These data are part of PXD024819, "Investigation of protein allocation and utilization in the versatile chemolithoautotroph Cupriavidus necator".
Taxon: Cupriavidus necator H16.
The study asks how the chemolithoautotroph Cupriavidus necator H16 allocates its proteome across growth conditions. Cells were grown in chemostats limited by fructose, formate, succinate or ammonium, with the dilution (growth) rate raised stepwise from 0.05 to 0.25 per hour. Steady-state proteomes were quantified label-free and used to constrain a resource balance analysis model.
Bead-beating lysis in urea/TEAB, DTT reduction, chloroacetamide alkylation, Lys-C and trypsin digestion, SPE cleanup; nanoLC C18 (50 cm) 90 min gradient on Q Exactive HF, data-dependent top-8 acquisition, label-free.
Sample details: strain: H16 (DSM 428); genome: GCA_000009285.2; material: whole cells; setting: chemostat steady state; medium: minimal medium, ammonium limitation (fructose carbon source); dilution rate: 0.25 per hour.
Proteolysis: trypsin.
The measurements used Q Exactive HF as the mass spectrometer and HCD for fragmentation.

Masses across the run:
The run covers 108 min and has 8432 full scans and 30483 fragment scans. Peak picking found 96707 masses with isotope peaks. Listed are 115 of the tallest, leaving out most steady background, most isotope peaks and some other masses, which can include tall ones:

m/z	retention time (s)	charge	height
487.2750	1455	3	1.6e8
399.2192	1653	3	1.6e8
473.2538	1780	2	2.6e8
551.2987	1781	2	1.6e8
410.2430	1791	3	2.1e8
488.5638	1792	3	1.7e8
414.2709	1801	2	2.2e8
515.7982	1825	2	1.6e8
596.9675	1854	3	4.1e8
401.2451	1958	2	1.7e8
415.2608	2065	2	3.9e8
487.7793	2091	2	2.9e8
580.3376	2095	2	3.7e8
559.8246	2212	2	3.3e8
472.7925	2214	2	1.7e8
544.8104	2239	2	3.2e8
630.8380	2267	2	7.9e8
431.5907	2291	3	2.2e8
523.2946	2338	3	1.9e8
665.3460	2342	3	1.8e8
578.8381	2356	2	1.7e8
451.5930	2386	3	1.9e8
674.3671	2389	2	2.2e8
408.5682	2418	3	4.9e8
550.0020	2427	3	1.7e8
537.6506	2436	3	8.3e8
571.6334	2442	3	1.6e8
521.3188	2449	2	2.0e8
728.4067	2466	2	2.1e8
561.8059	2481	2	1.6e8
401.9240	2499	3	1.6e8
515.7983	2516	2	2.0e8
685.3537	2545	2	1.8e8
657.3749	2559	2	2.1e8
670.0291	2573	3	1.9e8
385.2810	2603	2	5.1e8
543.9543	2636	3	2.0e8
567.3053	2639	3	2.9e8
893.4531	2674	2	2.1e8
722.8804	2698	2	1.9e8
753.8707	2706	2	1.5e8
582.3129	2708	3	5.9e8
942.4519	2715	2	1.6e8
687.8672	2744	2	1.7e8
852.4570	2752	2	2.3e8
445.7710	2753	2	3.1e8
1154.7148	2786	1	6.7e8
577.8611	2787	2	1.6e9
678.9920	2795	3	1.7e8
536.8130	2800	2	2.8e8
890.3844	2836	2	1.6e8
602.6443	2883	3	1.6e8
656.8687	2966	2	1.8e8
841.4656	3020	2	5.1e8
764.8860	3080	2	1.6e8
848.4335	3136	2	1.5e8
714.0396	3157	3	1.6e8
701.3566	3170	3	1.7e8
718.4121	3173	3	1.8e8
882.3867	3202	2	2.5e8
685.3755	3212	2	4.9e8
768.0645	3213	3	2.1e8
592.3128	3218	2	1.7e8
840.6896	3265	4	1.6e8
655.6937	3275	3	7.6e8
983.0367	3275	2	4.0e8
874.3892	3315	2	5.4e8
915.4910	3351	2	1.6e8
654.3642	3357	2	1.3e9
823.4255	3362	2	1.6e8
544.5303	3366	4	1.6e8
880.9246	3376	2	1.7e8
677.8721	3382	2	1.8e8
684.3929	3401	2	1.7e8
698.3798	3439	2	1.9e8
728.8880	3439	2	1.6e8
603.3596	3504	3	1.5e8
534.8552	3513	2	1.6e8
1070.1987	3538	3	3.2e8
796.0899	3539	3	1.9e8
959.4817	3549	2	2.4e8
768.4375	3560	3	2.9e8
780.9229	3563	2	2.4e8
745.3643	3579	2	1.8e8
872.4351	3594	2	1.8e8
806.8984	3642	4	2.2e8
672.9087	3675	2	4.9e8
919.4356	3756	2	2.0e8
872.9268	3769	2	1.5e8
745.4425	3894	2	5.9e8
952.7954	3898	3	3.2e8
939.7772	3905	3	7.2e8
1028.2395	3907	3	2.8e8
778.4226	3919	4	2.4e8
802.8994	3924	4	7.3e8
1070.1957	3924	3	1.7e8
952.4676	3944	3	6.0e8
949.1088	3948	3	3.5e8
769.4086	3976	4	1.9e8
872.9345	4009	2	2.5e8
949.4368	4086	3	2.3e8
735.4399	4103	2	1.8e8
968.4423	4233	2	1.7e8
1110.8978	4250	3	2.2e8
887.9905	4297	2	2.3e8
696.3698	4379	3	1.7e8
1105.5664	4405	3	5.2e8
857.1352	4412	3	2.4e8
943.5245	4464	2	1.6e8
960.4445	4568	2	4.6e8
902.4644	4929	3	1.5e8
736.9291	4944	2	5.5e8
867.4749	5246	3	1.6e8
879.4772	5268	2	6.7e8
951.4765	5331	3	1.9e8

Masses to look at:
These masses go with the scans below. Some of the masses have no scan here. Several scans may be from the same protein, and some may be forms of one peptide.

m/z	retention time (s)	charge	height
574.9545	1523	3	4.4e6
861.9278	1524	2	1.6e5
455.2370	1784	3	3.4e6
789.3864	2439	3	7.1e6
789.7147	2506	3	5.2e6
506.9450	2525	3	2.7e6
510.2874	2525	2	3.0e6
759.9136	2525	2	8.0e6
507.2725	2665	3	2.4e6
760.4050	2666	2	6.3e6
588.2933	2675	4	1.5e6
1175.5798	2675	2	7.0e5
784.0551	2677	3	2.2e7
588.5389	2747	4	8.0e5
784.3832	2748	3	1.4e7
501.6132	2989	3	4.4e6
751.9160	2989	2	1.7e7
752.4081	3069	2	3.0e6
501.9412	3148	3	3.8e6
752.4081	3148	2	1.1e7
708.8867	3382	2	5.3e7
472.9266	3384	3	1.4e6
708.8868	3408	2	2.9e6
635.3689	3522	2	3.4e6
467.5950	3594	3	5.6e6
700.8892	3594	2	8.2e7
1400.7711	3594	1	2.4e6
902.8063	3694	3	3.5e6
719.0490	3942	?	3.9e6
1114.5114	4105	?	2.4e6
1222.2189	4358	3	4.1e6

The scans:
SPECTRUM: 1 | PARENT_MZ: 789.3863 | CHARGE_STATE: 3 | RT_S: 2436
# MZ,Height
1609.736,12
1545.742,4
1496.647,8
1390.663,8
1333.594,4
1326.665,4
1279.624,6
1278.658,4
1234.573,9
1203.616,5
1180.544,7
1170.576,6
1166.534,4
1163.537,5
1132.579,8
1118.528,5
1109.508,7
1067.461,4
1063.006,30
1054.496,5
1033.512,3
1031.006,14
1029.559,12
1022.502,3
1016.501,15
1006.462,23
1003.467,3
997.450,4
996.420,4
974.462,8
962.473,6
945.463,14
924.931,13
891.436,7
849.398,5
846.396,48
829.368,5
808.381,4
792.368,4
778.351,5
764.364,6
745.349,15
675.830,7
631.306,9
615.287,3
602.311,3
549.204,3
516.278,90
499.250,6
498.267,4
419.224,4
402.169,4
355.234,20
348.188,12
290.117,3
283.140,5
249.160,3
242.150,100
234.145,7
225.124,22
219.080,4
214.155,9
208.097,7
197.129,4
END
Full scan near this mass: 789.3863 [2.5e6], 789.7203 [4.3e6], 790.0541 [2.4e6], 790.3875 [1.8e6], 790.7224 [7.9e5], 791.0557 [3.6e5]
Rank 1: IQIYSFSHGVAM(ox)AVTNDPANSK
Confidence in the match: 99%
Interpreted peaks:
- a2+, 214.16
- AM(ox) internal, 219.08
- b2-NH3+, 225.12
- y2+, 234.15
- b2+, 242.15
- PAN internal, 283.14
- AM(ox)A internal, 290.12
- y3+, 348.19
- b3+, 355.23
- y4+, 419.22
- y5-H2O+, 498.27
- y5-NH3+, 499.25
- y5+, 516.28
- b11++, 602.31
- y6+, 631.31
- b12++, 675.83
- y7+, 745.35
- y15++, 764.36
- y8-NH3+, 829.37
- y8+, 846.40
- y18++, 924.93
- y9+, 945.46
- b18++, 974.46
- y19-H2O++, 997.45
- y19++, 1006.46
- y10+, 1016.50
- y20-CH4SO++, 1031.01
- b9+, 1033.51
- y20-NH3++, 1054.50
- y20++, 1063.01
- y21-NH3++, 1118.53
- b10+, 1132.58
- y11+, 1163.54
- y12-CH4SO+, 1170.58
- b11+, 1203.62
- y12+, 1234.57
- y14-CH4SO+, 1326.67
- y14+, 1390.66

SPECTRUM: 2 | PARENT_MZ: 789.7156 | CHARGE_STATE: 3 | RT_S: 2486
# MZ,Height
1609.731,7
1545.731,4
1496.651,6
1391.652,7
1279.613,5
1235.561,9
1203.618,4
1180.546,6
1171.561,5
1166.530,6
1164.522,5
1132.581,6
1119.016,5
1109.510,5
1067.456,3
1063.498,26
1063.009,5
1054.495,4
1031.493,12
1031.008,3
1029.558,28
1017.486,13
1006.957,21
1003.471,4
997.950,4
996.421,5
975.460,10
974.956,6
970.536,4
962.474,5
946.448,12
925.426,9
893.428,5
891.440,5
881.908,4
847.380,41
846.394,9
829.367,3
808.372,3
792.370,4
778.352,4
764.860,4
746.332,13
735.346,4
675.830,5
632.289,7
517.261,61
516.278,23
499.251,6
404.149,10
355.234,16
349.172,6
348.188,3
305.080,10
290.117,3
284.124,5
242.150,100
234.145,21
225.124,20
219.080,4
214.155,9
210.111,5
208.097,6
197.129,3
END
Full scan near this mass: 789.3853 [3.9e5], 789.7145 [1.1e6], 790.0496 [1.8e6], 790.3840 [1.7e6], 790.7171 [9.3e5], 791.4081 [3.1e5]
Compared with scan 1, the neutral mass is about 0.99 Da heavier. The peaks in common include scan 1's b2+, b3+, b10+, b11+, b12++ and y2+. Moved by the same mass: scan 1's y3+ to 349.17, y5+ to 517.26, y6+ to 632.29, y7+ to 746.33, y8+ to 847.38.
Rank 1: IQIYSFSHGVAM(ox)AVTNDPAN(deam)SK
Confidence in the match: 95%
Interpreted peaks:
- a2+, 214.16
- AM(ox) internal, 219.08
- b2-NH3+, 225.12
- y2+, 234.15
- b2+, 242.15
- DPA internal, 284.12
- AM(ox)A internal, 290.12
- y3+, 349.17
- b3+, 355.23
- y5-H2O+, 499.25
- y5+, 517.26
- y6+, 632.29
- b12++, 675.83
- y7+, 746.33
- y15++, 764.86
- y16++, 808.37
- y8-H2O+, 829.37
- y8+, 847.38
- y17++, 881.91
- y18-CH4SO++, 893.43
- y18++, 925.43
- y9+, 946.45
- y19-CH4SO++, 974.96
- y19-CH4SO++ M+1, 975.46
- y19-H2O++, 997.95
- y19++, 1006.96
- y10+, 1017.49
- y20-CH4SO++, 1031.49
- y20-H2O++, 1054.50
- y20++, 1063.50
- y21-NH3++, 1119.02
- b10+, 1132.58
- y11+, 1164.52
- y12-CH4SO+, 1171.56
- b11+, 1203.62
- y12+, 1235.56
- y14+, 1391.65

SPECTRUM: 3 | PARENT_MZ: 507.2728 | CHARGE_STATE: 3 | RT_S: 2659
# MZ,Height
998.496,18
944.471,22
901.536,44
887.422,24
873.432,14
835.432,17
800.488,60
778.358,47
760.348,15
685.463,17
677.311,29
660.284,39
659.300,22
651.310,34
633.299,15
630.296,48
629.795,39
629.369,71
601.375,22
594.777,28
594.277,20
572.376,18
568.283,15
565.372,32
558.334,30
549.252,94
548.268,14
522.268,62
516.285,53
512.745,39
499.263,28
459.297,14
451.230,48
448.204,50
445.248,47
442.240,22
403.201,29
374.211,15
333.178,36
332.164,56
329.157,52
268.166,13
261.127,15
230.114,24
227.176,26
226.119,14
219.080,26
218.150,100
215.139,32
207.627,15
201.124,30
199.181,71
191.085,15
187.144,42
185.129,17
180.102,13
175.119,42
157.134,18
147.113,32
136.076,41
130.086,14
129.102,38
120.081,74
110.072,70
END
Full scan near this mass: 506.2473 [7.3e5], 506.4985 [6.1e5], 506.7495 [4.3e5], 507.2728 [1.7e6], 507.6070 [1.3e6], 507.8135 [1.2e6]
Rank 1: ILM(ox)ALALTQTN(deam)DAK
Confidence in the match: 99%
Interpreted peaks:
- y1-H2O+, 129.10
- y1-NH3+, 130.09
- y1+, 147.11
- a2+, 199.18
- y2-NH3+, 201.12
- y2+, 218.15
- b2+, 227.18
- LM(ox)A internal, 332.16
- y3+, 333.18
- b3+, 374.21
- M(ox)ALA internal, 403.20
- b4+, 445.25
- y4+, 448.20
- y5+, 549.25
- b5+, 558.33
- b6-CH4SO+, 565.37
- a6+, 601.38
- b6+, 629.37
- y6-H2O+, 659.30
- y6-NH3+, 660.28
- y6+, 677.31
- y7-H2O+, 760.35
- y7+, 778.36
- y8-H2O+, 873.43
- y9-H2O+, 944.47

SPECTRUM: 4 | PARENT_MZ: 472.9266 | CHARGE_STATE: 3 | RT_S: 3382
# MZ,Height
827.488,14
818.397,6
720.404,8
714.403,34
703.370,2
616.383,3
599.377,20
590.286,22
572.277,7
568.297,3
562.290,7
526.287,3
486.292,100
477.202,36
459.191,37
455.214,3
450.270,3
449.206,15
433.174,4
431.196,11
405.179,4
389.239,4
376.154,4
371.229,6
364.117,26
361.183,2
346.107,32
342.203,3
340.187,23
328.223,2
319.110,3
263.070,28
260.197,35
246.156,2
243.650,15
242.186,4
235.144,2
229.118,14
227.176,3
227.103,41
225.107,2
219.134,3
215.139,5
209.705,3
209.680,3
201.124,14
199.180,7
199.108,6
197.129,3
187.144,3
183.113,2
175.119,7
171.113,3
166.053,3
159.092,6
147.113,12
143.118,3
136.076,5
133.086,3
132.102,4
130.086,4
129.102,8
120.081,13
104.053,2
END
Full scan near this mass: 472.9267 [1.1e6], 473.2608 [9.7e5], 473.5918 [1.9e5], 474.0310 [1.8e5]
Rank 1: M(ox)DTIILDIPEIK
Confidence in the match: 99%
Interpreted peaks:
- M immonium, 104.05
- y1-H2O+, 129.10
- y1-NH3+, 130.09
- y1+, 147.11
- TI-CO internal, 187.14
- TI-H2O internal, 197.13
- PE-CO internal, 199.11
- II-CO internal, 199.18
- LD-CO internal, 201.12
- TI internal, 215.14
- PE internal, 227.10
- II internal, 227.18
- LD internal, 229.12
- y2-H2O+, 242.19
- y4++, 243.65
- y2+, 260.20
- b2+, 263.07
- TII internal, 328.22
- IPE internal, 340.19
- ILD internal, 342.20
- b3-H2O+, 346.11
- b3+, 364.12
- y3-H2O+, 371.23
- y3+, 389.24
- a4+, 449.21
- DIPE internal, 455.21
- b4-H2O+, 459.19
- b4+, 477.20
- y4+, 486.29
- b5-CH4SO+, 526.29
- a5+, 562.29
- b5-H2O+, 572.28
- b5+, 590.29
- y5+, 599.38
- b6+, 703.37
- y6+, 714.40
- b7+, 818.40
- y7+, 827.49

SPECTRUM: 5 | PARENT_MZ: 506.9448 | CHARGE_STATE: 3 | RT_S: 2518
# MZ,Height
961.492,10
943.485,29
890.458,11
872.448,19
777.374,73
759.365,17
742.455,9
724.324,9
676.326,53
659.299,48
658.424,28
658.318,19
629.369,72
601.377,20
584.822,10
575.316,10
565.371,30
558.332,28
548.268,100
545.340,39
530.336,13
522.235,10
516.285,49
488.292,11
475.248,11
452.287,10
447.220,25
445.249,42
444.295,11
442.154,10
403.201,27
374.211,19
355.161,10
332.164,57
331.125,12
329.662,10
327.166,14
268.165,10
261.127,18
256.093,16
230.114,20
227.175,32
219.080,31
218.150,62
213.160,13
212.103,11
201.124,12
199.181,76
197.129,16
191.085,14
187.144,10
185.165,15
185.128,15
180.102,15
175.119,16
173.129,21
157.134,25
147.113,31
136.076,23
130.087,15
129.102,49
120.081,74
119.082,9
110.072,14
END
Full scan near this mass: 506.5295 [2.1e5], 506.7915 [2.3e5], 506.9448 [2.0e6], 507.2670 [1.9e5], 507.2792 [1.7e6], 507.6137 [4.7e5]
Compared with scan 3, the neutral mass is about 0.98 Da lighter. The peaks in common include that scan's b2+, b3+, b4+, b5+, b6+, y1+ and y2+. Shifted by that mass: that scan's y4+ to 447.22, y5+ to 548.27, y6+ to 676.33, y7+ to 777.37.
Rank 1: ILM(ox)ALALTQTNDAK
Confidence in the match: 99%
Interpreted peaks:
- y1-H2O+, 129.10
- y1-NH3+, 130.09
- y1+, 147.11
- AL-CO internal, 157.13
- AL internal, 185.13
- M(ox)A-CO internal, 191.09
- a2+, 199.18
- y2-NH3+, 201.12
- TQ-H2O internal, 212.10
- y2+, 218.15
- M(ox)A internal, 219.08
- b2+, 227.18
- TQ internal, 230.11
- LM(ox) internal, 261.13
- y6-H2O++, 329.66
- TND internal, 331.13
- LM(ox)A internal, 332.16
- b3+, 374.21
- M(ox)ALA internal, 403.20
- b4+, 445.25
- y4+, 447.22
- a5+, 530.34
- y5+, 548.27
- b5+, 558.33
- b6-CH4SO+, 565.37
- a6+, 601.38
- b6+, 629.37
- y6-H2O+, 658.32
- y6-NH3+, 659.30
- y6+, 676.33
- b7+, 742.46
- y7-H2O+, 759.37
- y7+, 777.37
- y8-H2O+, 872.45
- y8+, 890.46
- y9-H2O+, 943.49
- y9+, 961.49

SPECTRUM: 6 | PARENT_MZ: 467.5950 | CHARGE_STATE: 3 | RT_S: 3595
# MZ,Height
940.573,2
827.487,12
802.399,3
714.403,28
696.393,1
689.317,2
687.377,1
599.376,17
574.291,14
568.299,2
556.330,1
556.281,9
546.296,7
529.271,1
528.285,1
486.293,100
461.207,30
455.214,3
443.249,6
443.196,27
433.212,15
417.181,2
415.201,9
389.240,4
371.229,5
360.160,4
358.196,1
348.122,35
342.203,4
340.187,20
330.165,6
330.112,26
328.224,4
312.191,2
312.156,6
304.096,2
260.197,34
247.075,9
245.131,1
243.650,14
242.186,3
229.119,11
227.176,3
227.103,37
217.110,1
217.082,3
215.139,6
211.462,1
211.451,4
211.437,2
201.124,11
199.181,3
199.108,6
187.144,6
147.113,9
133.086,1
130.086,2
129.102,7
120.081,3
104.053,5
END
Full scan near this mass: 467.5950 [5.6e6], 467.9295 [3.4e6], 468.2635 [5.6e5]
Against scan 4, the neutral mass is about 15.99 Da lighter. Recurring here: that scan's y1+, y2+, y3+, y4+, y4++, y5+, y6+ and y7+. Shifted by that mass: that scan's b2+ to 247.08, b3+ to 348.12, b4+ to 461.21, b5+ to 574.29, b6+ to 687.38.
Rank 1: MDTIILDIPEIK
Confidence in the match: 99%
Interpreted peaks:
- M immonium, 104.05
- y1-H2O+, 129.10
- y1-NH3+, 130.09
- y1+, 147.11
- TI-CO internal, 187.14
- PE-CO internal, 199.11
- II-CO internal, 199.18
- LD-CO internal, 201.12
- TI internal, 215.14
- DT internal, 217.08
- PE internal, 227.10
- II internal, 227.18
- LD internal, 229.12
- y2-H2O+, 242.19
- y4++, 243.65
- b2+, 247.08
- y2+, 260.20
- DTI-H2O internal, 312.16
- TII internal, 328.22
- b3-H2O+, 330.11
- DTI internal, 330.17
- IPE internal, 340.19
- ILD internal, 342.20
- b3+, 348.12
- y3-H2O+, 371.23
- y3+, 389.24
- a4+, 433.21
- b4-H2O+, 443.20
- DTII internal, 443.25
- DIPE internal, 455.21
- b4+, 461.21
- y4+, 486.29
- a5+, 546.30
- b5-H2O+, 556.28
- b5+, 574.29
- y5+, 599.38
- b6+, 687.38
- y6-H2O+, 696.39
- y6+, 714.40
- b7+, 802.40
- y7+, 827.49
- y8+, 940.57

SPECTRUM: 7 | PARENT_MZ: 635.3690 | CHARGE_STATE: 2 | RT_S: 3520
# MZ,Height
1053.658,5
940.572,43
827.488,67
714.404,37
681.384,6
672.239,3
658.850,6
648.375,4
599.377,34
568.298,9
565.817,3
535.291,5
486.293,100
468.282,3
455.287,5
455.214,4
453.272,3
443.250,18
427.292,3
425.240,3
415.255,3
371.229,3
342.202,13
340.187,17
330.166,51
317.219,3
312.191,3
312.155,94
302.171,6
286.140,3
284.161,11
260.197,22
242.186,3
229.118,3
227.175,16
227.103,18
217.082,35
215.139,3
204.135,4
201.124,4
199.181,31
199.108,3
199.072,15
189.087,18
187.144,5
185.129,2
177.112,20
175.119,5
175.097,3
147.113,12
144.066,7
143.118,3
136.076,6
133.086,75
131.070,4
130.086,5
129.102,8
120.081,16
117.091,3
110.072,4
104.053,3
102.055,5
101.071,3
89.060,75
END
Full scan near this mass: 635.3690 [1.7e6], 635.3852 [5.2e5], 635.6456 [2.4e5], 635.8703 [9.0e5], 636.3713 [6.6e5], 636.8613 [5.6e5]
Against scan 6, this peptide measures about 131.04 Da lighter. The peaks in common include scan 6's y1+, y2+, y4+, y5+, y6+, y7+ and y8+. Moved by the same mass: that scan's b3+ to 217.08 (b2+ here), b4+ to 330.17 (b3+ here), b5+ to 443.25 (b4+ here).
Rank 1: DTIILDIPEIK
Confidence in the match: 99%
Interpreted peaks:
- E immonium, 102.06
- y1-H2O+, 129.10
- y1-NH3+, 130.09
- y1+, 147.11
- TI-CO internal, 187.14
- a2+, 189.09
- b2-H2O+, 199.07
- PE-CO internal, 199.11
- II-CO internal, 199.18
- LD-CO internal, 201.12
- TI internal, 215.14
- b2+, 217.08
- PE internal, 227.10
- II internal, 227.18
- LD internal, 229.12
- y2-H2O+, 242.19
- y2+, 260.20
- a3+, 302.17
- b3-H2O+, 312.16
- b3+, 330.17
- IPE internal, 340.19
- ILD internal, 342.20
- y3-H2O+, 371.23
- a4+, 415.26
- b4-H2O+, 425.24
- b4+, 443.25
- IPEI internal, 453.27
- DIPE internal, 455.21
- IILD internal, 455.29
- y4-H2O+, 468.28
- y4+, 486.29
- y5+, 599.38
- y6+, 714.40
- y7+, 827.49
- y8+, 940.57
- y9+, 1053.66

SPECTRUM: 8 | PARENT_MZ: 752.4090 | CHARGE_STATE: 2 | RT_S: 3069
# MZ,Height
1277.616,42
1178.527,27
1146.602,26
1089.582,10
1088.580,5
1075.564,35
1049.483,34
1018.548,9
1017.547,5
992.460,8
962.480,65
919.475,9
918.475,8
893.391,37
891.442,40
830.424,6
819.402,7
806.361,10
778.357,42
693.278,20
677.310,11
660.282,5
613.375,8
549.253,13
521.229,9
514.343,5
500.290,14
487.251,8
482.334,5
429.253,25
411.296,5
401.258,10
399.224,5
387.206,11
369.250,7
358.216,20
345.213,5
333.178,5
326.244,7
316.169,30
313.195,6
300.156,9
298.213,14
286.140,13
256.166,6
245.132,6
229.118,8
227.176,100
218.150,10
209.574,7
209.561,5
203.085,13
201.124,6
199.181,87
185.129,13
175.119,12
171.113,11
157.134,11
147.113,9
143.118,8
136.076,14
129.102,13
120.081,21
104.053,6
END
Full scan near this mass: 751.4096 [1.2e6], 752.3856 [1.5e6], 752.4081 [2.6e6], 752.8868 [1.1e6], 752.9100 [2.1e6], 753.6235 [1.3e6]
Relative to scan 3, the neutral mass is about 15.99 Da lighter. Recurring here: that scan's b2+, y1+, y2+, y3+, y5+, y6+ and y7+. Shifted by that mass: that scan's b3+ to 358.22, b4+ to 429.25, b6+ to 613.38.
Rank 1: ILMALALTQTN(deam)DAK
Confidence in the match: 98%
Interpreted peaks:
- M immonium, 104.05
- y1-H2O+, 129.10
- y1+, 147.11
- AL-CO internal, 157.13
- AL internal, 185.13
- a2+, 199.18
- y2-NH3+, 201.12
- MA internal, 203.09
- y2+, 218.15
- b2+, 227.18
- LM internal, 245.13
- ALA internal, 256.17
- LAL internal, 298.21
- LMA internal, 316.17
- y3+, 333.18
- b3+, 358.22
- ALAL internal, 369.25
- MALA internal, 387.21
- a4+, 401.26
- b4+, 429.25
- y5+, 549.25
- b6+, 613.38
- y6-NH3+, 660.28
- y6+, 677.31
- y7+, 778.36
- y8+, 891.44
- y9+, 962.48
- y10+, 1075.56
- y11+, 1146.60

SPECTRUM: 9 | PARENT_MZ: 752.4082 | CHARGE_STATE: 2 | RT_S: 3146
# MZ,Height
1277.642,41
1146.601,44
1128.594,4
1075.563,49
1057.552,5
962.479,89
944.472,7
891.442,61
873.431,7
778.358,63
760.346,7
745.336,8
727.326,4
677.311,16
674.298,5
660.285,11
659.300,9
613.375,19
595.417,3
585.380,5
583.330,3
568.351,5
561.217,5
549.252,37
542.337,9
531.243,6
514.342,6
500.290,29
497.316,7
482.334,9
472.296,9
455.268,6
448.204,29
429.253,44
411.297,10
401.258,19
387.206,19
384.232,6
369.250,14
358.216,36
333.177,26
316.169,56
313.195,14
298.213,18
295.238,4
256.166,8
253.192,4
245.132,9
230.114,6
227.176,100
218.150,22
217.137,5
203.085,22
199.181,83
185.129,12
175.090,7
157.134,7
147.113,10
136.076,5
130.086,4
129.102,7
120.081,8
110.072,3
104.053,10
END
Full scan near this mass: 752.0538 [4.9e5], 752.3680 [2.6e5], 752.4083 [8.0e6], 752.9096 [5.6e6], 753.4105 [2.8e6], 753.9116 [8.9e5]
The same precursor as scan 8. The peaks in common include that scan's y3+, y5+, y6+, y7+, y8+, y9+, y10+ and y11+.
Rank 1: ILMALALTQTN(deam)DAK
Confidence in the match: 99%
Interpreted peaks:
- M immonium, 104.05
- y1-H2O+, 129.10
- y1-NH3+, 130.09
- y1+, 147.11
- AL-CO internal, 157.13
- MA-CO internal, 175.09
- AL internal, 185.13
- a2+, 199.18
- MA internal, 203.09
- LM-CO internal, 217.14
- y2+, 218.15
- b2+, 227.18
- TQ internal, 230.11
- LM internal, 245.13
- ALA internal, 256.17
- LAL internal, 298.21
- LMA internal, 316.17
- y3+, 333.18
- b3+, 358.22
- ALAL internal, 369.25
- MALA internal, 387.21
- a4+, 401.26
- b4+, 429.25
- y4+, 448.20
- a5+, 514.34
- y5-H2O+, 531.24
- b5+, 542.34
- y5+, 549.25
- a6+, 585.38
- b6+, 613.38
- y6-H2O+, 659.30
- y6-NH3+, 660.29
- y6+, 677.31
- y7-H2O+, 760.35
- y7+, 778.36
- y8-H2O+, 873.43
- y8+, 891.44
- y9-H2O+, 944.47
- y9+, 962.48
- y10-H2O+, 1057.55
- y10+, 1075.56
- y11-H2O+, 1128.59
- y11+, 1146.60
- y12+, 1277.64

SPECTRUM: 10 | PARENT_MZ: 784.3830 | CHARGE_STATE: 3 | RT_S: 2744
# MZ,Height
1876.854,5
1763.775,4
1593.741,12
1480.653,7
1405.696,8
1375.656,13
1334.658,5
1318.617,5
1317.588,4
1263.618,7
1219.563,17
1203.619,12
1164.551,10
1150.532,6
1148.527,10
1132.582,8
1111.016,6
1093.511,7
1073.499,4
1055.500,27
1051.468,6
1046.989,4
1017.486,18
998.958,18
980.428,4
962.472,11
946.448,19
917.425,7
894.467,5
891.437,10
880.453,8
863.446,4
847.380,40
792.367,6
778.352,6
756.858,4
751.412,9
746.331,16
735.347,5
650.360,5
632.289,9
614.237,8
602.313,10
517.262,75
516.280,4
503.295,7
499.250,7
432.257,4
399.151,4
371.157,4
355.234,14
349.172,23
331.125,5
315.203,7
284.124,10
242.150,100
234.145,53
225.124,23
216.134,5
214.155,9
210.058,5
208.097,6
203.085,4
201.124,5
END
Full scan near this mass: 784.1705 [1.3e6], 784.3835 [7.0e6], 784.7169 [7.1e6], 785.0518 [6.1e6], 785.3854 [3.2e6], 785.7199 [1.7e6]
Against scan 2, the neutral mass is about 16.00 Da lighter. Shared peaks include that scan's y2+, y3+, y5+, y6+, y7+, y8+, y9+ and y10+. Shifted by that mass, divided by the ion's charge: scan 2's y11+ to 1148.53, y12+ to 1219.56, y14+ to 1375.66, y15++ to 756.86, y18++ to 917.43.
Rank 1: IQIYSFSHGVAMAVTNDPAN(deam)SK
Confidence in the match: 99%
Interpreted peaks:
- VT internal, 201.12
- AM internal, 203.09
- a2+, 214.16
- y2-H2O+, 216.13
- b2-NH3+, 225.12
- y2+, 234.15
- b2+, 242.15
- DPA internal, 284.12
- TND internal, 331.13
- y3+, 349.17
- b3+, 355.23
- PAN(deam)S internal, 371.16
- DPAN(deam) internal, 399.15
- y5-H2O+, 499.25
- y5+, 517.26
- b11++, 602.31
- y6+, 632.29
- y7+, 746.33
- y15++, 756.86
- y8+, 847.38
- y18++, 917.43
- y9+, 946.45
- y19++, 998.96
- y10+, 1017.49
- y20-NH3++, 1046.99
- y20++, 1055.50
- y21-NH3++, 1111.02
- b10+, 1132.58
- y11+, 1148.53
- b11+, 1203.62
- y12+, 1219.56
- b12+, 1334.66
- y14+, 1375.66
- b13+, 1405.70

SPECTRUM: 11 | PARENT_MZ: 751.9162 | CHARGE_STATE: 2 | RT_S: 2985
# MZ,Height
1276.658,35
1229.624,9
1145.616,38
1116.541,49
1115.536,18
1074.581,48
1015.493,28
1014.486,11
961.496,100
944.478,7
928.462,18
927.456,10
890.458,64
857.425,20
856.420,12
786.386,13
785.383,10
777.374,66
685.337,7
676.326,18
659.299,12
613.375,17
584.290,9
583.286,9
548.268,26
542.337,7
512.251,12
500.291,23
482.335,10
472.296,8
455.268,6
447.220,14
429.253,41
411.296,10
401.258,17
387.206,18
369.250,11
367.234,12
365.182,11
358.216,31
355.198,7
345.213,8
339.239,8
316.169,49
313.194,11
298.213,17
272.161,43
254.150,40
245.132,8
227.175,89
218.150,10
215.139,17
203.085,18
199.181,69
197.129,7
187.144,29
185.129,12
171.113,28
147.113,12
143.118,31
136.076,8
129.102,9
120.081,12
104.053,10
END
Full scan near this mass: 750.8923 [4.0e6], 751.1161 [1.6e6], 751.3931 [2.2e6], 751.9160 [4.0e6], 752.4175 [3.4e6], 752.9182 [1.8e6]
Against scan 9, this peptide measures about 0.98 Da lighter. Shared peaks include that scan's b2+, b3+, b4+, b5+, b6+, y1+ and y2+. Shifted by that mass: scan 9's y4+ to 447.22, y5+ to 548.27, y6+ to 676.33, y7+ to 777.37, y8+ to 890.46.
Rank 1: ILMALALTQTNDAK
Confidence in the match: 99%
Interpreted peaks:
- M immonium, 104.05
- y1-H2O+, 129.10
- y1+, 147.11
- AL internal, 185.13
- LT-CO internal, 187.14
- LT-H2O internal, 197.13
- a2+, 199.18
- MA internal, 203.09
- LT internal, 215.14
- y2+, 218.15
- b2+, 227.18
- LM internal, 245.13
- LAL internal, 298.21
- LMA internal, 316.17
- b3+, 358.22
- ALAL internal, 369.25
- MALA internal, 387.21
- a4+, 401.26
- b4+, 429.25
- y4+, 447.22
- b5+, 542.34
- y5+, 548.27
- b6+, 613.38
- y6-NH3+, 659.30
- y6+, 676.33
- y7+, 777.37
- y8+, 890.46
- y9+, 961.50
- y10+, 1074.58
- y11+, 1145.62
- y12+, 1276.66

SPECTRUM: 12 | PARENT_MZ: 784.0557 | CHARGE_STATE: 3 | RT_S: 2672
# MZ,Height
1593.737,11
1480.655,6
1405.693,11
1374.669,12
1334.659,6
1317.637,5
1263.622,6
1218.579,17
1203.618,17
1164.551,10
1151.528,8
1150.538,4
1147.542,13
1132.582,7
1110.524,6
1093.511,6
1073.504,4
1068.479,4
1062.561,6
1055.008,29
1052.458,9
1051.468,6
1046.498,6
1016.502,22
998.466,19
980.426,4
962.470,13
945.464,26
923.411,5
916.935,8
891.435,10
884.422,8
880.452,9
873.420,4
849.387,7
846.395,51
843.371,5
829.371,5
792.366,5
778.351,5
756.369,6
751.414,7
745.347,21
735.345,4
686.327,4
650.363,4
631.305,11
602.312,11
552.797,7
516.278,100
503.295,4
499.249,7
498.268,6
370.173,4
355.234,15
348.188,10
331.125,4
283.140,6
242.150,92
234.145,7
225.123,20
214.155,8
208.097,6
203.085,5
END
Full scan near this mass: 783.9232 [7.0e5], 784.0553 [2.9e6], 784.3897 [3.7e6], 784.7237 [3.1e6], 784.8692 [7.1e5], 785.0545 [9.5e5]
Compared with scan 10, this peptide measures about 0.98 Da lighter. The peaks in common include scan 10's b2+, b3+, b10+, b11+, b11++, b12+, b13+ and y2+. Moved by the same mass: scan 10's y3+ to 348.19, y5+ to 516.28, y6+ to 631.31, y7+ to 745.35, y8+ to 846.40.
Rank 1: IQIYSFSHGVAMAVTNDPANSK
Confidence in the match: 99%
Interpreted peaks:
- AM internal, 203.09
- a2+, 214.16
- b2-NH3+, 225.12
- y2+, 234.15
- b2+, 242.15
- PAN internal, 283.14
- TND internal, 331.13
- y3+, 348.19
- b3+, 355.23
- PANS internal, 370.17
- y5-H2O+, 498.27
- y5-NH3+, 499.25
- y5+, 516.28
- b11++, 602.31
- y6+, 631.31
- y7+, 745.35
- y15++, 756.37
- y8-NH3+, 829.37
- y8+, 846.40
- y17++, 873.42
- y18++, 916.94
- y9+, 945.46
- y19++, 998.47
- y10+, 1016.50
- y20-NH3++, 1046.50
- y20++, 1055.01
- b21-H2O++, 1093.51
- y21-NH3++, 1110.52
- b10+, 1132.58
- y11+, 1147.54
- b11+, 1203.62
- y12+, 1218.58
- y13+, 1317.64
- b12+, 1334.66
- y14+, 1374.67
- b13+, 1405.69

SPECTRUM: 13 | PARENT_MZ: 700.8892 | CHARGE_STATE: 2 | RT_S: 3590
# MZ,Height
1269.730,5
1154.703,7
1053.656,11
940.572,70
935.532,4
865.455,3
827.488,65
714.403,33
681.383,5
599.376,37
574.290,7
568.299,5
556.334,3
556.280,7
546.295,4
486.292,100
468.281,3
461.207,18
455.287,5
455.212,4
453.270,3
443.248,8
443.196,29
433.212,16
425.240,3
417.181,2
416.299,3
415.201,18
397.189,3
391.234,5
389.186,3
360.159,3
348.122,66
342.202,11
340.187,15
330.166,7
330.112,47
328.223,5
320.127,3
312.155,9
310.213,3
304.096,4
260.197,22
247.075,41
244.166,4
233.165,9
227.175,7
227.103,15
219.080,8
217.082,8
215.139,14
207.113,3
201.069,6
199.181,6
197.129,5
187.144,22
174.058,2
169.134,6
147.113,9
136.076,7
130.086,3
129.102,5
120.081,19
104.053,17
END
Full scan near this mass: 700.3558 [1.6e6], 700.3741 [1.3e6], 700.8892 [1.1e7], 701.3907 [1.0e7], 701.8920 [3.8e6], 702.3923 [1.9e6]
The same neutral mass as scan 6, in a different charge state and at about the same time. Recurring here: that scan's b5+, y1+, y2+, y4+, y5+, y6+, y7+ and y8+.
Rank 1: MDTIILDIPEIK
Confidence in the match: 99%
Interpreted peaks:
- M immonium, 104.05
- y1-H2O+, 129.10
- y1-NH3+, 130.09
- y1+, 147.11
- TI-CO internal, 187.14
- TI-H2O internal, 197.13
- II-CO internal, 199.18
- TI internal, 215.14
- DT internal, 217.08
- a2+, 219.08
- PE internal, 227.10
- II internal, 227.18
- b2+, 247.08
- y2+, 260.20
- TII-H2O internal, 310.21
- DTI-H2O internal, 312.16
- a3+, 320.13
- TII internal, 328.22
- b3-H2O+, 330.11
- DTI internal, 330.17
- IPE internal, 340.19
- ILD internal, 342.20
- b3+, 348.12
- a4+, 433.21
- b4-H2O+, 443.20
- DTII internal, 443.25
- IPEI internal, 453.27
- DIPE internal, 455.21
- IILD internal, 455.29
- b4+, 461.21
- y4-H2O+, 468.28
- y4+, 486.29
- a5+, 546.30
- b5-H2O+, 556.28
- b5+, 574.29
- y5+, 599.38
- y6+, 714.40
- y7+, 827.49
- y8+, 940.57
- y9+, 1053.66
- y10+, 1154.70
- y11+, 1269.73

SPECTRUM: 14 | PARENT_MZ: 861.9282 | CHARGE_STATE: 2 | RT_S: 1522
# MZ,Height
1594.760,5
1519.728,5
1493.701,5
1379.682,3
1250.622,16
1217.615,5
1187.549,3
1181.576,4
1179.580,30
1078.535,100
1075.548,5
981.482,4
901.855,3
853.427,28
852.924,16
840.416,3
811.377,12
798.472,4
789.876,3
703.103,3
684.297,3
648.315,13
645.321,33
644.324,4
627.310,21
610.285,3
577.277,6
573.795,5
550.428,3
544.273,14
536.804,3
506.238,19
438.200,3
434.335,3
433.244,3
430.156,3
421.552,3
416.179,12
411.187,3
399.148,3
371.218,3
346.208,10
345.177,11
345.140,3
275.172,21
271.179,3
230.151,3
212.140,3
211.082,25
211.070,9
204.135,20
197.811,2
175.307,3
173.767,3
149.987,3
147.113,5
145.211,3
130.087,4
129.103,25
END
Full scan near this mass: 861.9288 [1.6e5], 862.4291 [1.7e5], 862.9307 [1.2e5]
Rank 1: KTDQATPGLYAAC(cam)AAGK
Confidence in the match: 99%
Interpreted peaks:
- y1-H2O+, 129.10
- y1-NH3+, 130.09
- y1+, 147.11
- y2+, 204.14
- b2-H2O+, 212.14
- b2+, 230.15
- y3+, 275.17
- TDQ internal, 345.14
- b3+, 345.18
- y4+, 346.21
- TDQA internal, 416.18
- y5+, 506.24
- b5+, 544.27
- b11++, 573.80
- y6+, 577.28
- b6-H2O+, 627.31
- b6+, 645.32
- y7+, 648.32
- y8+, 811.38
- p-H2O++, 852.92
- p-H2O++ M+1, 853.43
- y10+, 981.48
- b10+, 1075.55
- y11+, 1078.54
- y12+, 1179.58
- b12+, 1217.62
- y13+, 1250.62
- y15+, 1493.70
- b15+, 1519.73
- y16+, 1594.76

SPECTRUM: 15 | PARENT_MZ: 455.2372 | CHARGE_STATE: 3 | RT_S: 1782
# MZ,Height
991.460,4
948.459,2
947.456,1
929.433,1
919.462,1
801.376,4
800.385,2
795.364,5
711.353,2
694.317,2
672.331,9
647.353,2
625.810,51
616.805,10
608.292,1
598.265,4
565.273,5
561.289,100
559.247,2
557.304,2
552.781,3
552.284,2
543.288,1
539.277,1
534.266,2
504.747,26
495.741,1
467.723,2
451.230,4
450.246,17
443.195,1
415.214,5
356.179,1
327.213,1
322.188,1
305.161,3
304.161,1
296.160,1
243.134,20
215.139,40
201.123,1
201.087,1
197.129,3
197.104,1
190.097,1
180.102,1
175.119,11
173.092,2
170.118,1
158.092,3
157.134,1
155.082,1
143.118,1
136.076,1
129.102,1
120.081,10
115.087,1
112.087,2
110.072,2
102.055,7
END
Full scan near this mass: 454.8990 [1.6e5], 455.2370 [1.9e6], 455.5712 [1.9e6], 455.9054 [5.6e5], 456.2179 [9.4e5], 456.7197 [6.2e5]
Rank 1: LEIGRTEDGAFR
Confidence in the match: 99%
Interpreted peaks:
- E immonium, 102.06
- R-NH3 immonium, 112.09
- F immonium, 120.08
- y1-NH3+, 158.09
- y1+, 175.12
- a2+, 215.14
- b2+, 243.13
- y2-NH3+, 305.16
- y2+, 322.19
- IGR internal, 327.21
- y4+, 450.25
- y8-NH3++, 467.72
- y9-H2O++, 495.74
- y9++, 504.75
- y10-H2O++, 552.28
- y10-NH3++, 552.78
- y10++, 561.29
- y5+, 565.27
- y11-H2O++, 616.81
- y11++, 625.81
- y6+, 694.32
- y7+, 795.36
- y9-NH3+, 991.46

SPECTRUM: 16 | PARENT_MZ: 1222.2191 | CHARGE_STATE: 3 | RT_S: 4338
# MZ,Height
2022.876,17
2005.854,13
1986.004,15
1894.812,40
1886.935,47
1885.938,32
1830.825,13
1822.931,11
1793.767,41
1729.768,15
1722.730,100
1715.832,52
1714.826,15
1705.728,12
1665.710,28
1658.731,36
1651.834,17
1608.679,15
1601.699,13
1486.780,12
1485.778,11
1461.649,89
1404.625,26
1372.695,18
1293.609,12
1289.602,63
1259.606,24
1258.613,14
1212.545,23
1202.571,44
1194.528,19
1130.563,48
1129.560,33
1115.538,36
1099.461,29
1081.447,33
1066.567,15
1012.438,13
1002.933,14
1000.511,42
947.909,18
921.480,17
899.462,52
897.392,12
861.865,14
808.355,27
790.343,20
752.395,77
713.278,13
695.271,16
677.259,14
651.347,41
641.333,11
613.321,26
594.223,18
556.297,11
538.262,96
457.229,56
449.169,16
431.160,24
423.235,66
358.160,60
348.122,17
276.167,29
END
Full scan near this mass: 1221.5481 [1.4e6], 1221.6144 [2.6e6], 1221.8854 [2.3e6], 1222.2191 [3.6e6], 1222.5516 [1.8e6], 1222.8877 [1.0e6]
Rank 1: SEMTYTLSDAIVESIQTAGGM(ox)GDSSDTFTLDFTR picked at isotope +2
Confidence in the match: 99%
Interpreted peaks:
- y2+, 276.17
- b3+, 348.12
- y3+, 423.24
- b4-H2O+, 431.16
- b4+, 449.17
- y4+, 538.26
- b5-H2O+, 594.22
- y5+, 651.35
- b6-H2O+, 695.27
- b6+, 713.28
- y6+, 752.40
- b7-H2O+, 808.36
- y16++, 861.87
- y17++, 897.39
- y7+, 899.46
- y18++, 947.91
- y8+, 1000.51
- y19-H2O++, 1002.93
- b10-H2O+, 1081.45
- b10+, 1099.46
- y9+, 1115.54
- b11-H2O+, 1194.53
- y10+, 1202.57
- b11+, 1212.55
- y11+, 1289.60
- b12-H2O+, 1293.61
- y12+, 1404.63
- y13+, 1461.65
- y15-CH4SO+, 1601.70
- y14+, 1608.68
- y16-CH4SO+, 1658.73
- y15+, 1665.71
- y16+, 1722.73
- y17-CH4SO+, 1729.77
- y17+, 1793.77
- y18-CH4SO+, 1830.83
- y18+, 1894.81
- y19-NH3+, 2005.85
- y19+, 2022.88

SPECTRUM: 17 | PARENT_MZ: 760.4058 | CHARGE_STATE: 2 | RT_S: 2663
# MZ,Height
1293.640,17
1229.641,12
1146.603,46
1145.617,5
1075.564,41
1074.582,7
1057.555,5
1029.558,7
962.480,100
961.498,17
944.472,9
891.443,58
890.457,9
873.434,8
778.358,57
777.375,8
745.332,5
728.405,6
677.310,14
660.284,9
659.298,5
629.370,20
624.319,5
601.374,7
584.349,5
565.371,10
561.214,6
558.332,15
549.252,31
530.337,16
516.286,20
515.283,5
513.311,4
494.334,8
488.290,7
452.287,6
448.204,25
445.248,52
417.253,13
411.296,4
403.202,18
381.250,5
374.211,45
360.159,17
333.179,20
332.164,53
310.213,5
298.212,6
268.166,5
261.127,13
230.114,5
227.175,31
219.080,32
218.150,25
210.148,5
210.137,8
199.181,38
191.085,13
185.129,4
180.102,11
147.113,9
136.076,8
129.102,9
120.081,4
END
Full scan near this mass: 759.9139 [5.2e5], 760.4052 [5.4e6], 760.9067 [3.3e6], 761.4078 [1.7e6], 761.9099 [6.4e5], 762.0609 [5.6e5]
The same neutral mass as scan 3, at another charge and at about the same time. Shared peaks include scan 3's b6+, y1+, y2+, y3+, y4+, y5+, y6+ and y7+.
Rank 1: ILM(ox)ALALTQTN(deam)DAK
Confidence in the match: 99%
Interpreted peaks:
- y1-H2O+, 129.10
- y1+, 147.11
- AL internal, 185.13
- M(ox)A-CO internal, 191.09
- a2+, 199.18
- y2+, 218.15
- M(ox)A internal, 219.08
- b2+, 227.18
- TQ internal, 230.11
- LM(ox) internal, 261.13
- LAL internal, 298.21
- b3-CH4SO+, 310.21
- LM(ox)A internal, 332.16
- y3+, 333.18
- b3+, 374.21
- b4-CH4SO+, 381.25
- M(ox)ALA internal, 403.20
- a4+, 417.25
- b4+, 445.25
- y4+, 448.20
- b5-CH4SO+, 494.33
- a5+, 530.34
- y5+, 549.25
- b5+, 558.33
- b6-CH4SO+, 565.37
- a6+, 601.37
- b6+, 629.37
- y6-H2O+, 659.30
- y6-NH3+, 660.28
- y6+, 677.31
- p-CH4SO++, 728.41
- y7+, 778.36
- y8-H2O+, 873.43
- y8+, 891.44
- y9-H2O+, 944.47
- y9+, 962.48
- y10-H2O+, 1057.56
- y10+, 1075.56
- y11+, 1146.60
- y12-CH4SO+, 1229.64
- y12+, 1293.64

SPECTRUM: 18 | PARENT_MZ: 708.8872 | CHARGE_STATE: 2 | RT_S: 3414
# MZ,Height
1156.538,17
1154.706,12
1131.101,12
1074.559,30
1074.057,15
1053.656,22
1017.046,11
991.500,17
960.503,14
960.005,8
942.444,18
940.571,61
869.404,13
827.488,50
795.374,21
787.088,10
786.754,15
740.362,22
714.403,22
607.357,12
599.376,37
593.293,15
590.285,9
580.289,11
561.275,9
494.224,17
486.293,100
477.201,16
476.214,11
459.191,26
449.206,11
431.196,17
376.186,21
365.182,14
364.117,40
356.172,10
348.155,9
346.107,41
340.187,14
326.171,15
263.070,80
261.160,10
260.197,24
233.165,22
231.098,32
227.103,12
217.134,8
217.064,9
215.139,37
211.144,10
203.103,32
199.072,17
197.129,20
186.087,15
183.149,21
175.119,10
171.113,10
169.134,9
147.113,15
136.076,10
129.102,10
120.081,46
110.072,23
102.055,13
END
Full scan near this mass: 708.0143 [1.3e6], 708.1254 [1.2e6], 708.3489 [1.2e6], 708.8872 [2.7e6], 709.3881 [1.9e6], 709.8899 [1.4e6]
Same neutral mass as scan 4, in a different charge state. Recurring here: that scan's b4+, b5+, y1+, y2+, y4+, y5+, y6+ and y7+.
Rank 1: M(ox)DTIILDIPEIK
Confidence in the match: 99%
Interpreted peaks:
- E immonium, 102.06
- y1-H2O+, 129.10
- y1+, 147.11
- IP-CO internal, 183.15
- TI-H2O internal, 197.13
- b2-CH4SO+, 199.07
- IP internal, 211.14
- TI internal, 215.14
- PE internal, 227.10
- y2+, 260.20
- b2+, 263.07
- DIP internal, 326.17
- IPE internal, 340.19
- b3-H2O+, 346.11
- b3+, 364.12
- a4+, 449.21
- b4-H2O+, 459.19
- b4+, 477.20
- y4+, 486.29
- b5+, 590.29
- y5+, 599.38
- y6+, 714.40
- y7+, 827.49
- y8+, 940.57
- y9+, 1053.66
- y10+, 1154.71

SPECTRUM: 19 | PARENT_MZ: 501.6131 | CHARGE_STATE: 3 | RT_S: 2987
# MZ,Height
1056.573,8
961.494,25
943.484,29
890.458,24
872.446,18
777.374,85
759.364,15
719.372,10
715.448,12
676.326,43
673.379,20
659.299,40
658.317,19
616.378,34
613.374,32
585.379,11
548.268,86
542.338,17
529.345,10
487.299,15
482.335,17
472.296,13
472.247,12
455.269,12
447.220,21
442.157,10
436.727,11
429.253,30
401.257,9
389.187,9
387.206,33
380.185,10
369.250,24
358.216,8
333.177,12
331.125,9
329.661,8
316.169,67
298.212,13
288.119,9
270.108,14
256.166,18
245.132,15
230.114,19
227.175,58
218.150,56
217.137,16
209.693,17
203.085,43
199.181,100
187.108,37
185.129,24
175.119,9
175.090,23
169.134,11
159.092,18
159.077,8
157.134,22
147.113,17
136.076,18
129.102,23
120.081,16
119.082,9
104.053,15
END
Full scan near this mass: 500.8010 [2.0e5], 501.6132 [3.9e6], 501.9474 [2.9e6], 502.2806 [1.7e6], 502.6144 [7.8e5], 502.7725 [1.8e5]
The same neutral mass as scan 11, at another charge and at about the same time. Recurring here: scan 11's y1+, y2+, y4+, y5+, y6+, y7+, y8+ and y9+.
Rank 1: ILMALALTQTNDAK
Confidence in the match: 99%
Interpreted peaks:
- M immonium, 104.05
- y1-H2O+, 129.10
- y1+, 147.11
- AL-CO internal, 157.13
- MA-CO internal, 175.09
- AL internal, 185.13
- a2+, 199.18
- MA internal, 203.09
- LM-CO internal, 217.14
- y2+, 218.15
- b2+, 227.18
- TQ internal, 230.11
- LM internal, 245.13
- ALA internal, 256.17
- LAL internal, 298.21
- LMA internal, 316.17
- y6-H2O++, 329.66
- TND internal, 331.13
- y3+, 333.18
- b3+, 358.22
- ALAL internal, 369.25
- y7-H2O++, 380.19
- MALA internal, 387.21
- y7++, 389.19
- a4+, 401.26
- b4+, 429.25
- y8-H2O++, 436.73
- y4+, 447.22
- y9-H2O++, 472.25
- b5+, 542.34
- y5+, 548.27
- a6+, 585.38
- b6+, 613.37
- y6-H2O+, 658.32
- y6-NH3+, 659.30
- y6+, 676.33
- y7-H2O+, 759.36
- y7+, 777.37
- y8-H2O+, 872.45
- y8+, 890.46
- y9-H2O+, 943.48
- y9+, 961.49
- y10-H2O+, 1056.57

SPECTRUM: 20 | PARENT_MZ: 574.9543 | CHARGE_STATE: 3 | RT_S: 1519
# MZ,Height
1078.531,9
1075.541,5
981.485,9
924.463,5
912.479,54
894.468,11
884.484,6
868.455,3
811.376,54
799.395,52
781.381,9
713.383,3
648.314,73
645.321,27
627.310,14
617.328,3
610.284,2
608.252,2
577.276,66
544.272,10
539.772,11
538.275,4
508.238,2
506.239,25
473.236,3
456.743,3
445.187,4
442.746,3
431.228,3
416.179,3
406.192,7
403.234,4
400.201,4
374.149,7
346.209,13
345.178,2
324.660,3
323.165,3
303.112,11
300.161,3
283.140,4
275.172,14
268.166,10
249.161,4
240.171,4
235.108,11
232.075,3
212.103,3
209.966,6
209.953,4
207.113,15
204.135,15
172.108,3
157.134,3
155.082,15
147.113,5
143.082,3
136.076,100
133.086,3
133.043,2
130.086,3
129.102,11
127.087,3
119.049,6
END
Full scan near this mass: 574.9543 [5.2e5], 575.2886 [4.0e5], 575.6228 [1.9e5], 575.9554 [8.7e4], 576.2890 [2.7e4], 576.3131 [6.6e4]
The same neutral mass as scan 14, in a different charge state and at about the same time. Recurring here: scan 14's y3+, y4+, y5+, y6+, y7+, y8+, y10+ and y11+.
Rank 1: KTDQATPGLYAAC(cam)AAGK
Confidence in the match: 99%
Interpreted peaks:
- PG-CO internal, 127.09
- y1-H2O+, 129.10
- y1-NH3+, 130.09
- C(cam) immonium, 133.04
- Y immonium, 136.08
- AA internal, 143.08
- y1+, 147.11
- PG internal, 155.08
- y2+, 204.14
- YA-CO internal, 207.11
- AC(cam) internal, 232.08
- YA internal, 235.11
- PGL internal, 268.17
- y3+, 275.17
- AAC(cam) internal, 303.11
- b6++, 323.17
- y7++, 324.66
- b3+, 345.18
- y4+, 346.21
- AAC(cam)A internal, 374.15
- b8++, 400.20
- y8++, 406.19
- TDQA internal, 416.18
- PGLY internal, 431.23
- b9++, 456.74
- b4+, 473.24
- y5+, 506.24
- b10++, 538.28
- y11++, 539.77
- b5+, 544.27
- y6+, 577.28
- a6+, 617.33
- b6-H2O+, 627.31
- b6+, 645.32
- y7+, 648.31
- b8-H2O+, 781.38
- b8+, 799.40
- y8+, 811.38
- a9+, 884.48
- b9-H2O+, 894.47
- b9+, 912.48
- y9+, 924.46
- y10+, 981.49
- b10+, 1075.54
- y11+, 1078.53

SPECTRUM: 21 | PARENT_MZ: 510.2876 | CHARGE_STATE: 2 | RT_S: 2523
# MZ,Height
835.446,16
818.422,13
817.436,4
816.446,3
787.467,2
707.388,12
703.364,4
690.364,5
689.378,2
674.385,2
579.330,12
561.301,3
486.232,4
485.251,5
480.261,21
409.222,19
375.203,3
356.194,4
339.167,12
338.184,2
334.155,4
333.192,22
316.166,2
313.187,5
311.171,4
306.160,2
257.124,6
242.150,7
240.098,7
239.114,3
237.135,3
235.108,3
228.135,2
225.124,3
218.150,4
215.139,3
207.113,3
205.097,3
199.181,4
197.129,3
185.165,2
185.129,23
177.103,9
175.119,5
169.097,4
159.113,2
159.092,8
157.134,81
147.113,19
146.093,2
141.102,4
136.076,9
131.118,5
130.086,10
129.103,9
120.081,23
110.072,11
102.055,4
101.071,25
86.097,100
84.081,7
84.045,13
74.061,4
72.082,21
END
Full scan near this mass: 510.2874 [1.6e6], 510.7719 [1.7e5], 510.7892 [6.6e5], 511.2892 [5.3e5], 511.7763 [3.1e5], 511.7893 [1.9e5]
Rank 1: ALQQVFWK
Confidence in the match: 99%
Interpreted peaks:
- V immonium, 72.08
- Q-NH3 immonium, 84.05
- K-NH3 immonium, 84.08
- L/I immonium, 86.10
- Q immonium, 101.07
- F immonium, 120.08
- y1-H2O+, 129.10
- y1-NH3+, 130.09
- y1+, 147.11
- a2+, 157.13
- W immonium, 159.09
- b2+, 185.13
- QV internal, 228.14
- LQ internal, 242.15
- QQ internal, 257.12
- FW-CO internal, 306.16
- b3+, 313.19
- y2-NH3+, 316.17
- y2+, 333.19
- FW internal, 334.16
- QQV internal, 356.19
- QVF internal, 375.20
- y3+, 480.26
- y4+, 579.33
- y5-NH3+, 690.36
- y5+, 707.39
- y6-NH3+, 818.42
- y6+, 835.45

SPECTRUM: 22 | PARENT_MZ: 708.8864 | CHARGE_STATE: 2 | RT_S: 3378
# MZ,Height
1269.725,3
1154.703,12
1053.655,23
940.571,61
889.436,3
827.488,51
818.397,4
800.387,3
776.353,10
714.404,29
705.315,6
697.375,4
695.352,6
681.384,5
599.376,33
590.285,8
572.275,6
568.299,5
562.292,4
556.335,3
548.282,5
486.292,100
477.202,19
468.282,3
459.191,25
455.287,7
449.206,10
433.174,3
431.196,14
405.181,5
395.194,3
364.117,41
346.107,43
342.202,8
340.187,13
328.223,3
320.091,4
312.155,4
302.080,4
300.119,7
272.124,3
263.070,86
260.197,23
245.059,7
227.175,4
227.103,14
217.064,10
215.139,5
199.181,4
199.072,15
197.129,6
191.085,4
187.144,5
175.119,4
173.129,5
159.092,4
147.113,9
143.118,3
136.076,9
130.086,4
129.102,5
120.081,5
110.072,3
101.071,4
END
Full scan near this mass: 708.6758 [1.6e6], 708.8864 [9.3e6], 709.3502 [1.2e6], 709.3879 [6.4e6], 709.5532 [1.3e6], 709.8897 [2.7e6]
Same neutral mass as scan 4, at another charge and at about the same time. The peaks in common include scan 4's b5+, b7+, y1+, y2+, y4+, y5+, y6+ and y7+.
Rank 1: M(ox)DTIILDIPEIK
Confidence in the match: 99%
Interpreted peaks:
- y1-H2O+, 129.10
- y1-NH3+, 130.09
- y1+, 147.11
- TI-CO internal, 187.14
- TI-H2O internal, 197.13
- b2-CH4SO+, 199.07
- II-CO internal, 199.18
- TI internal, 215.14
- PE internal, 227.10
- II internal, 227.18
- b2-H2O+, 245.06
- y2+, 260.20
- b2+, 263.07
- b3-CH4SO+, 300.12
- TII internal, 328.22
- IPE internal, 340.19
- ILD internal, 342.20
- b3-H2O+, 346.11
- b3+, 364.12
- a4+, 449.21
- IILD internal, 455.29
- b4-H2O+, 459.19
- y4-H2O+, 468.28
- b4+, 477.20
- y4+, 486.29
- a5+, 562.29
- b5-H2O+, 572.28
- b5+, 590.29
- y5+, 599.38
- y6-NH3+, 697.38
- y6+, 714.40
- b7-H2O+, 800.39
- b7+, 818.40
- y7+, 827.49
- y8+, 940.57
- y9+, 1053.66
- y10+, 1154.70
- y11+, 1269.73

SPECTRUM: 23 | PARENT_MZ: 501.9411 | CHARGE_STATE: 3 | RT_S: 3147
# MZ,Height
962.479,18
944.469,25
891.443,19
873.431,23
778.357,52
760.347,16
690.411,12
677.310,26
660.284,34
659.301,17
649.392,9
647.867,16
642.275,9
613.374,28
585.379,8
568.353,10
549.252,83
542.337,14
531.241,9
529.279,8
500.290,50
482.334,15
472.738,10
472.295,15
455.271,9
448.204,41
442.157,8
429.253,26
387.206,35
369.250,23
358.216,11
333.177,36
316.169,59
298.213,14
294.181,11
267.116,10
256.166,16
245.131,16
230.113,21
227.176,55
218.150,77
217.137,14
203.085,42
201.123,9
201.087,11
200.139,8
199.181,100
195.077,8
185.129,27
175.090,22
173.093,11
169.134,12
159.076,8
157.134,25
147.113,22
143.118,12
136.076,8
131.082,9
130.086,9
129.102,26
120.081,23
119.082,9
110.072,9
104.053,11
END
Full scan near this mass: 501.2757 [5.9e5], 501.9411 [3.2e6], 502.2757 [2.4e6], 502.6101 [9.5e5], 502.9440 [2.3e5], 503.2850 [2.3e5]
Same neutral mass as scan 9, at another charge and at about the same time. Recurring here: that scan's y2+, y3+, y4+, y5+, y6+, y7+, y8+ and y9+.
Rank 1: ILMALALTQTN(deam)DAK
Confidence in the match: 99%
Interpreted peaks:
- M immonium, 104.05
- y1-H2O+, 129.10
- y1-NH3+, 130.09
- y1+, 147.11
- AL-CO internal, 157.13
- MA-CO internal, 175.09
- AL internal, 185.13
- a2+, 199.18
- y2-H2O+, 200.14
- y2-NH3+, 201.12
- MA internal, 203.09
- LM-CO internal, 217.14
- y2+, 218.15
- b2+, 227.18
- TQ internal, 230.11
- LM internal, 245.13
- ALA internal, 256.17
- LAL internal, 298.21
- LMA internal, 316.17
- y3+, 333.18
- b3+, 358.22
- ALAL internal, 369.25
- MALA internal, 387.21
- b4+, 429.25
- y4+, 448.20
- y9-H2O++, 472.74
- y10-H2O++, 529.28
- y5-H2O+, 531.24
- b5+, 542.34
- y5+, 549.25
- a6+, 585.38
- b6+, 613.37
- y6-H2O+, 659.30
- y6-NH3+, 660.28
- y6+, 677.31
- y7-H2O+, 760.35
- y7+, 778.36
- y8-H2O+, 873.43
- y8+, 891.44
- y9-H2O+, 944.47
- y9+, 962.48

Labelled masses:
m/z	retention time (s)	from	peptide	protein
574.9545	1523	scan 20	KTDQATPGLYAAC(cam)AAGK	Type VI secretion system tube protein Hcp (Q0JYG0)
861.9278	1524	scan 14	KTDQATPGLYAAC(cam)AAGK	Type VI secretion system tube protein Hcp (Q0JYG0)
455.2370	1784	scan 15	LEIGRTEDGAFR	Type VI secretion system tube protein Hcp (Q0JYG0)
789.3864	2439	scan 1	IQIYSFSHGVAM(ox)AVTNDPANSK	Type VI secretion system tube protein Hcp (Q0JYG0)
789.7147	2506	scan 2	IQIYSFSHGVAM(ox)AVTNDPAN(deam)SK	Type VI secretion system tube protein Hcp (Q0JYG0)
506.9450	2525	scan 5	ILM(ox)ALALTQTNDAK	ansA
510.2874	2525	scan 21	ALQQVFWK	ansA
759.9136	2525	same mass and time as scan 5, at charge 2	ILM(ox)ALALTQTNDAK	ansA
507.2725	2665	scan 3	ILM(ox)ALALTQTN(deam)DAK	ansA
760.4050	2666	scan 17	ILM(ox)ALALTQTN(deam)DAK	ansA
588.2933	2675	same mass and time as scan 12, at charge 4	IQIYSFSHGVAMAVTNDPANSK	Type VI secretion system tube protein Hcp (Q0JYG0)
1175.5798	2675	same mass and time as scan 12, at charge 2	IQIYSFSHGVAMAVTNDPANSK	Type VI secretion system tube protein Hcp (Q0JYG0)
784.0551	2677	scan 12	IQIYSFSHGVAMAVTNDPANSK	Type VI secretion system tube protein Hcp (Q0JYG0)
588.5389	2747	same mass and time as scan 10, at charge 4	IQIYSFSHGVAMAVTNDPAN(deam)SK	Type VI secretion system tube protein Hcp (Q0JYG0)
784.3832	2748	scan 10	IQIYSFSHGVAMAVTNDPAN(deam)SK	Type VI secretion system tube protein Hcp (Q0JYG0)
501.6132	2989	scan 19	ILMALALTQTNDAK	ansA
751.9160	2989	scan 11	ILMALALTQTNDAK	ansA
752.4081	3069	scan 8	ILMALALTQTN(deam)DAK	ansA
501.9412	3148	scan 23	ILMALALTQTN(deam)DAK	ansA
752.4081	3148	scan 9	ILMALALTQTN(deam)DAK	ansA
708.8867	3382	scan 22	M(ox)DTIILDIPEIK	Type VI secretion system tube protein Hcp (Q0JYG0)
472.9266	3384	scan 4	M(ox)DTIILDIPEIK	Type VI secretion system tube protein Hcp (Q0JYG0)
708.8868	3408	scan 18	M(ox)DTIILDIPEIK	Type VI secretion system tube protein Hcp (Q0JYG0)
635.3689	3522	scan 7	DTIILDIPEIK	Type VI secretion system tube protein Hcp (Q0JYG0)
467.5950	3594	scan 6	MDTIILDIPEIK	Type VI secretion system tube protein Hcp (Q0JYG0)
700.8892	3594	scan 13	MDTIILDIPEIK	Type VI secretion system tube protein Hcp (Q0JYG0)
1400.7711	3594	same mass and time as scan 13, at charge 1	MDTIILDIPEIK	Type VI secretion system tube protein Hcp (Q0JYG0)
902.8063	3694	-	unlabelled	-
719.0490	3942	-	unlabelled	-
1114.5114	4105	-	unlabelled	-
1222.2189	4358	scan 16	SEMTYTLSDAIVESIQTAGGM(ox)GDSSDTFTLDFTR picked at isotope +2	Type VI secretion system tube protein Hcp (Q0JYG0)

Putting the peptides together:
- Scans 1, 2, 4, 6, 7, 10, 12, 13, 14, 15, 16, 18, 20 and 22: 6 peptides of Type VI secretion system tube protein Hcp (H16_B2432, Q0JYG0). These scans cover residues 1-12, 26-47, 63-79 and 86-131 of its 174 residues.
- Scans 3, 5, 8, 9, 11, 17, 19, 21 and 23: 2 peptides of Asparaginase (ansA, Q0KAG0). These scans cover residues 352-373 of its 374 residues.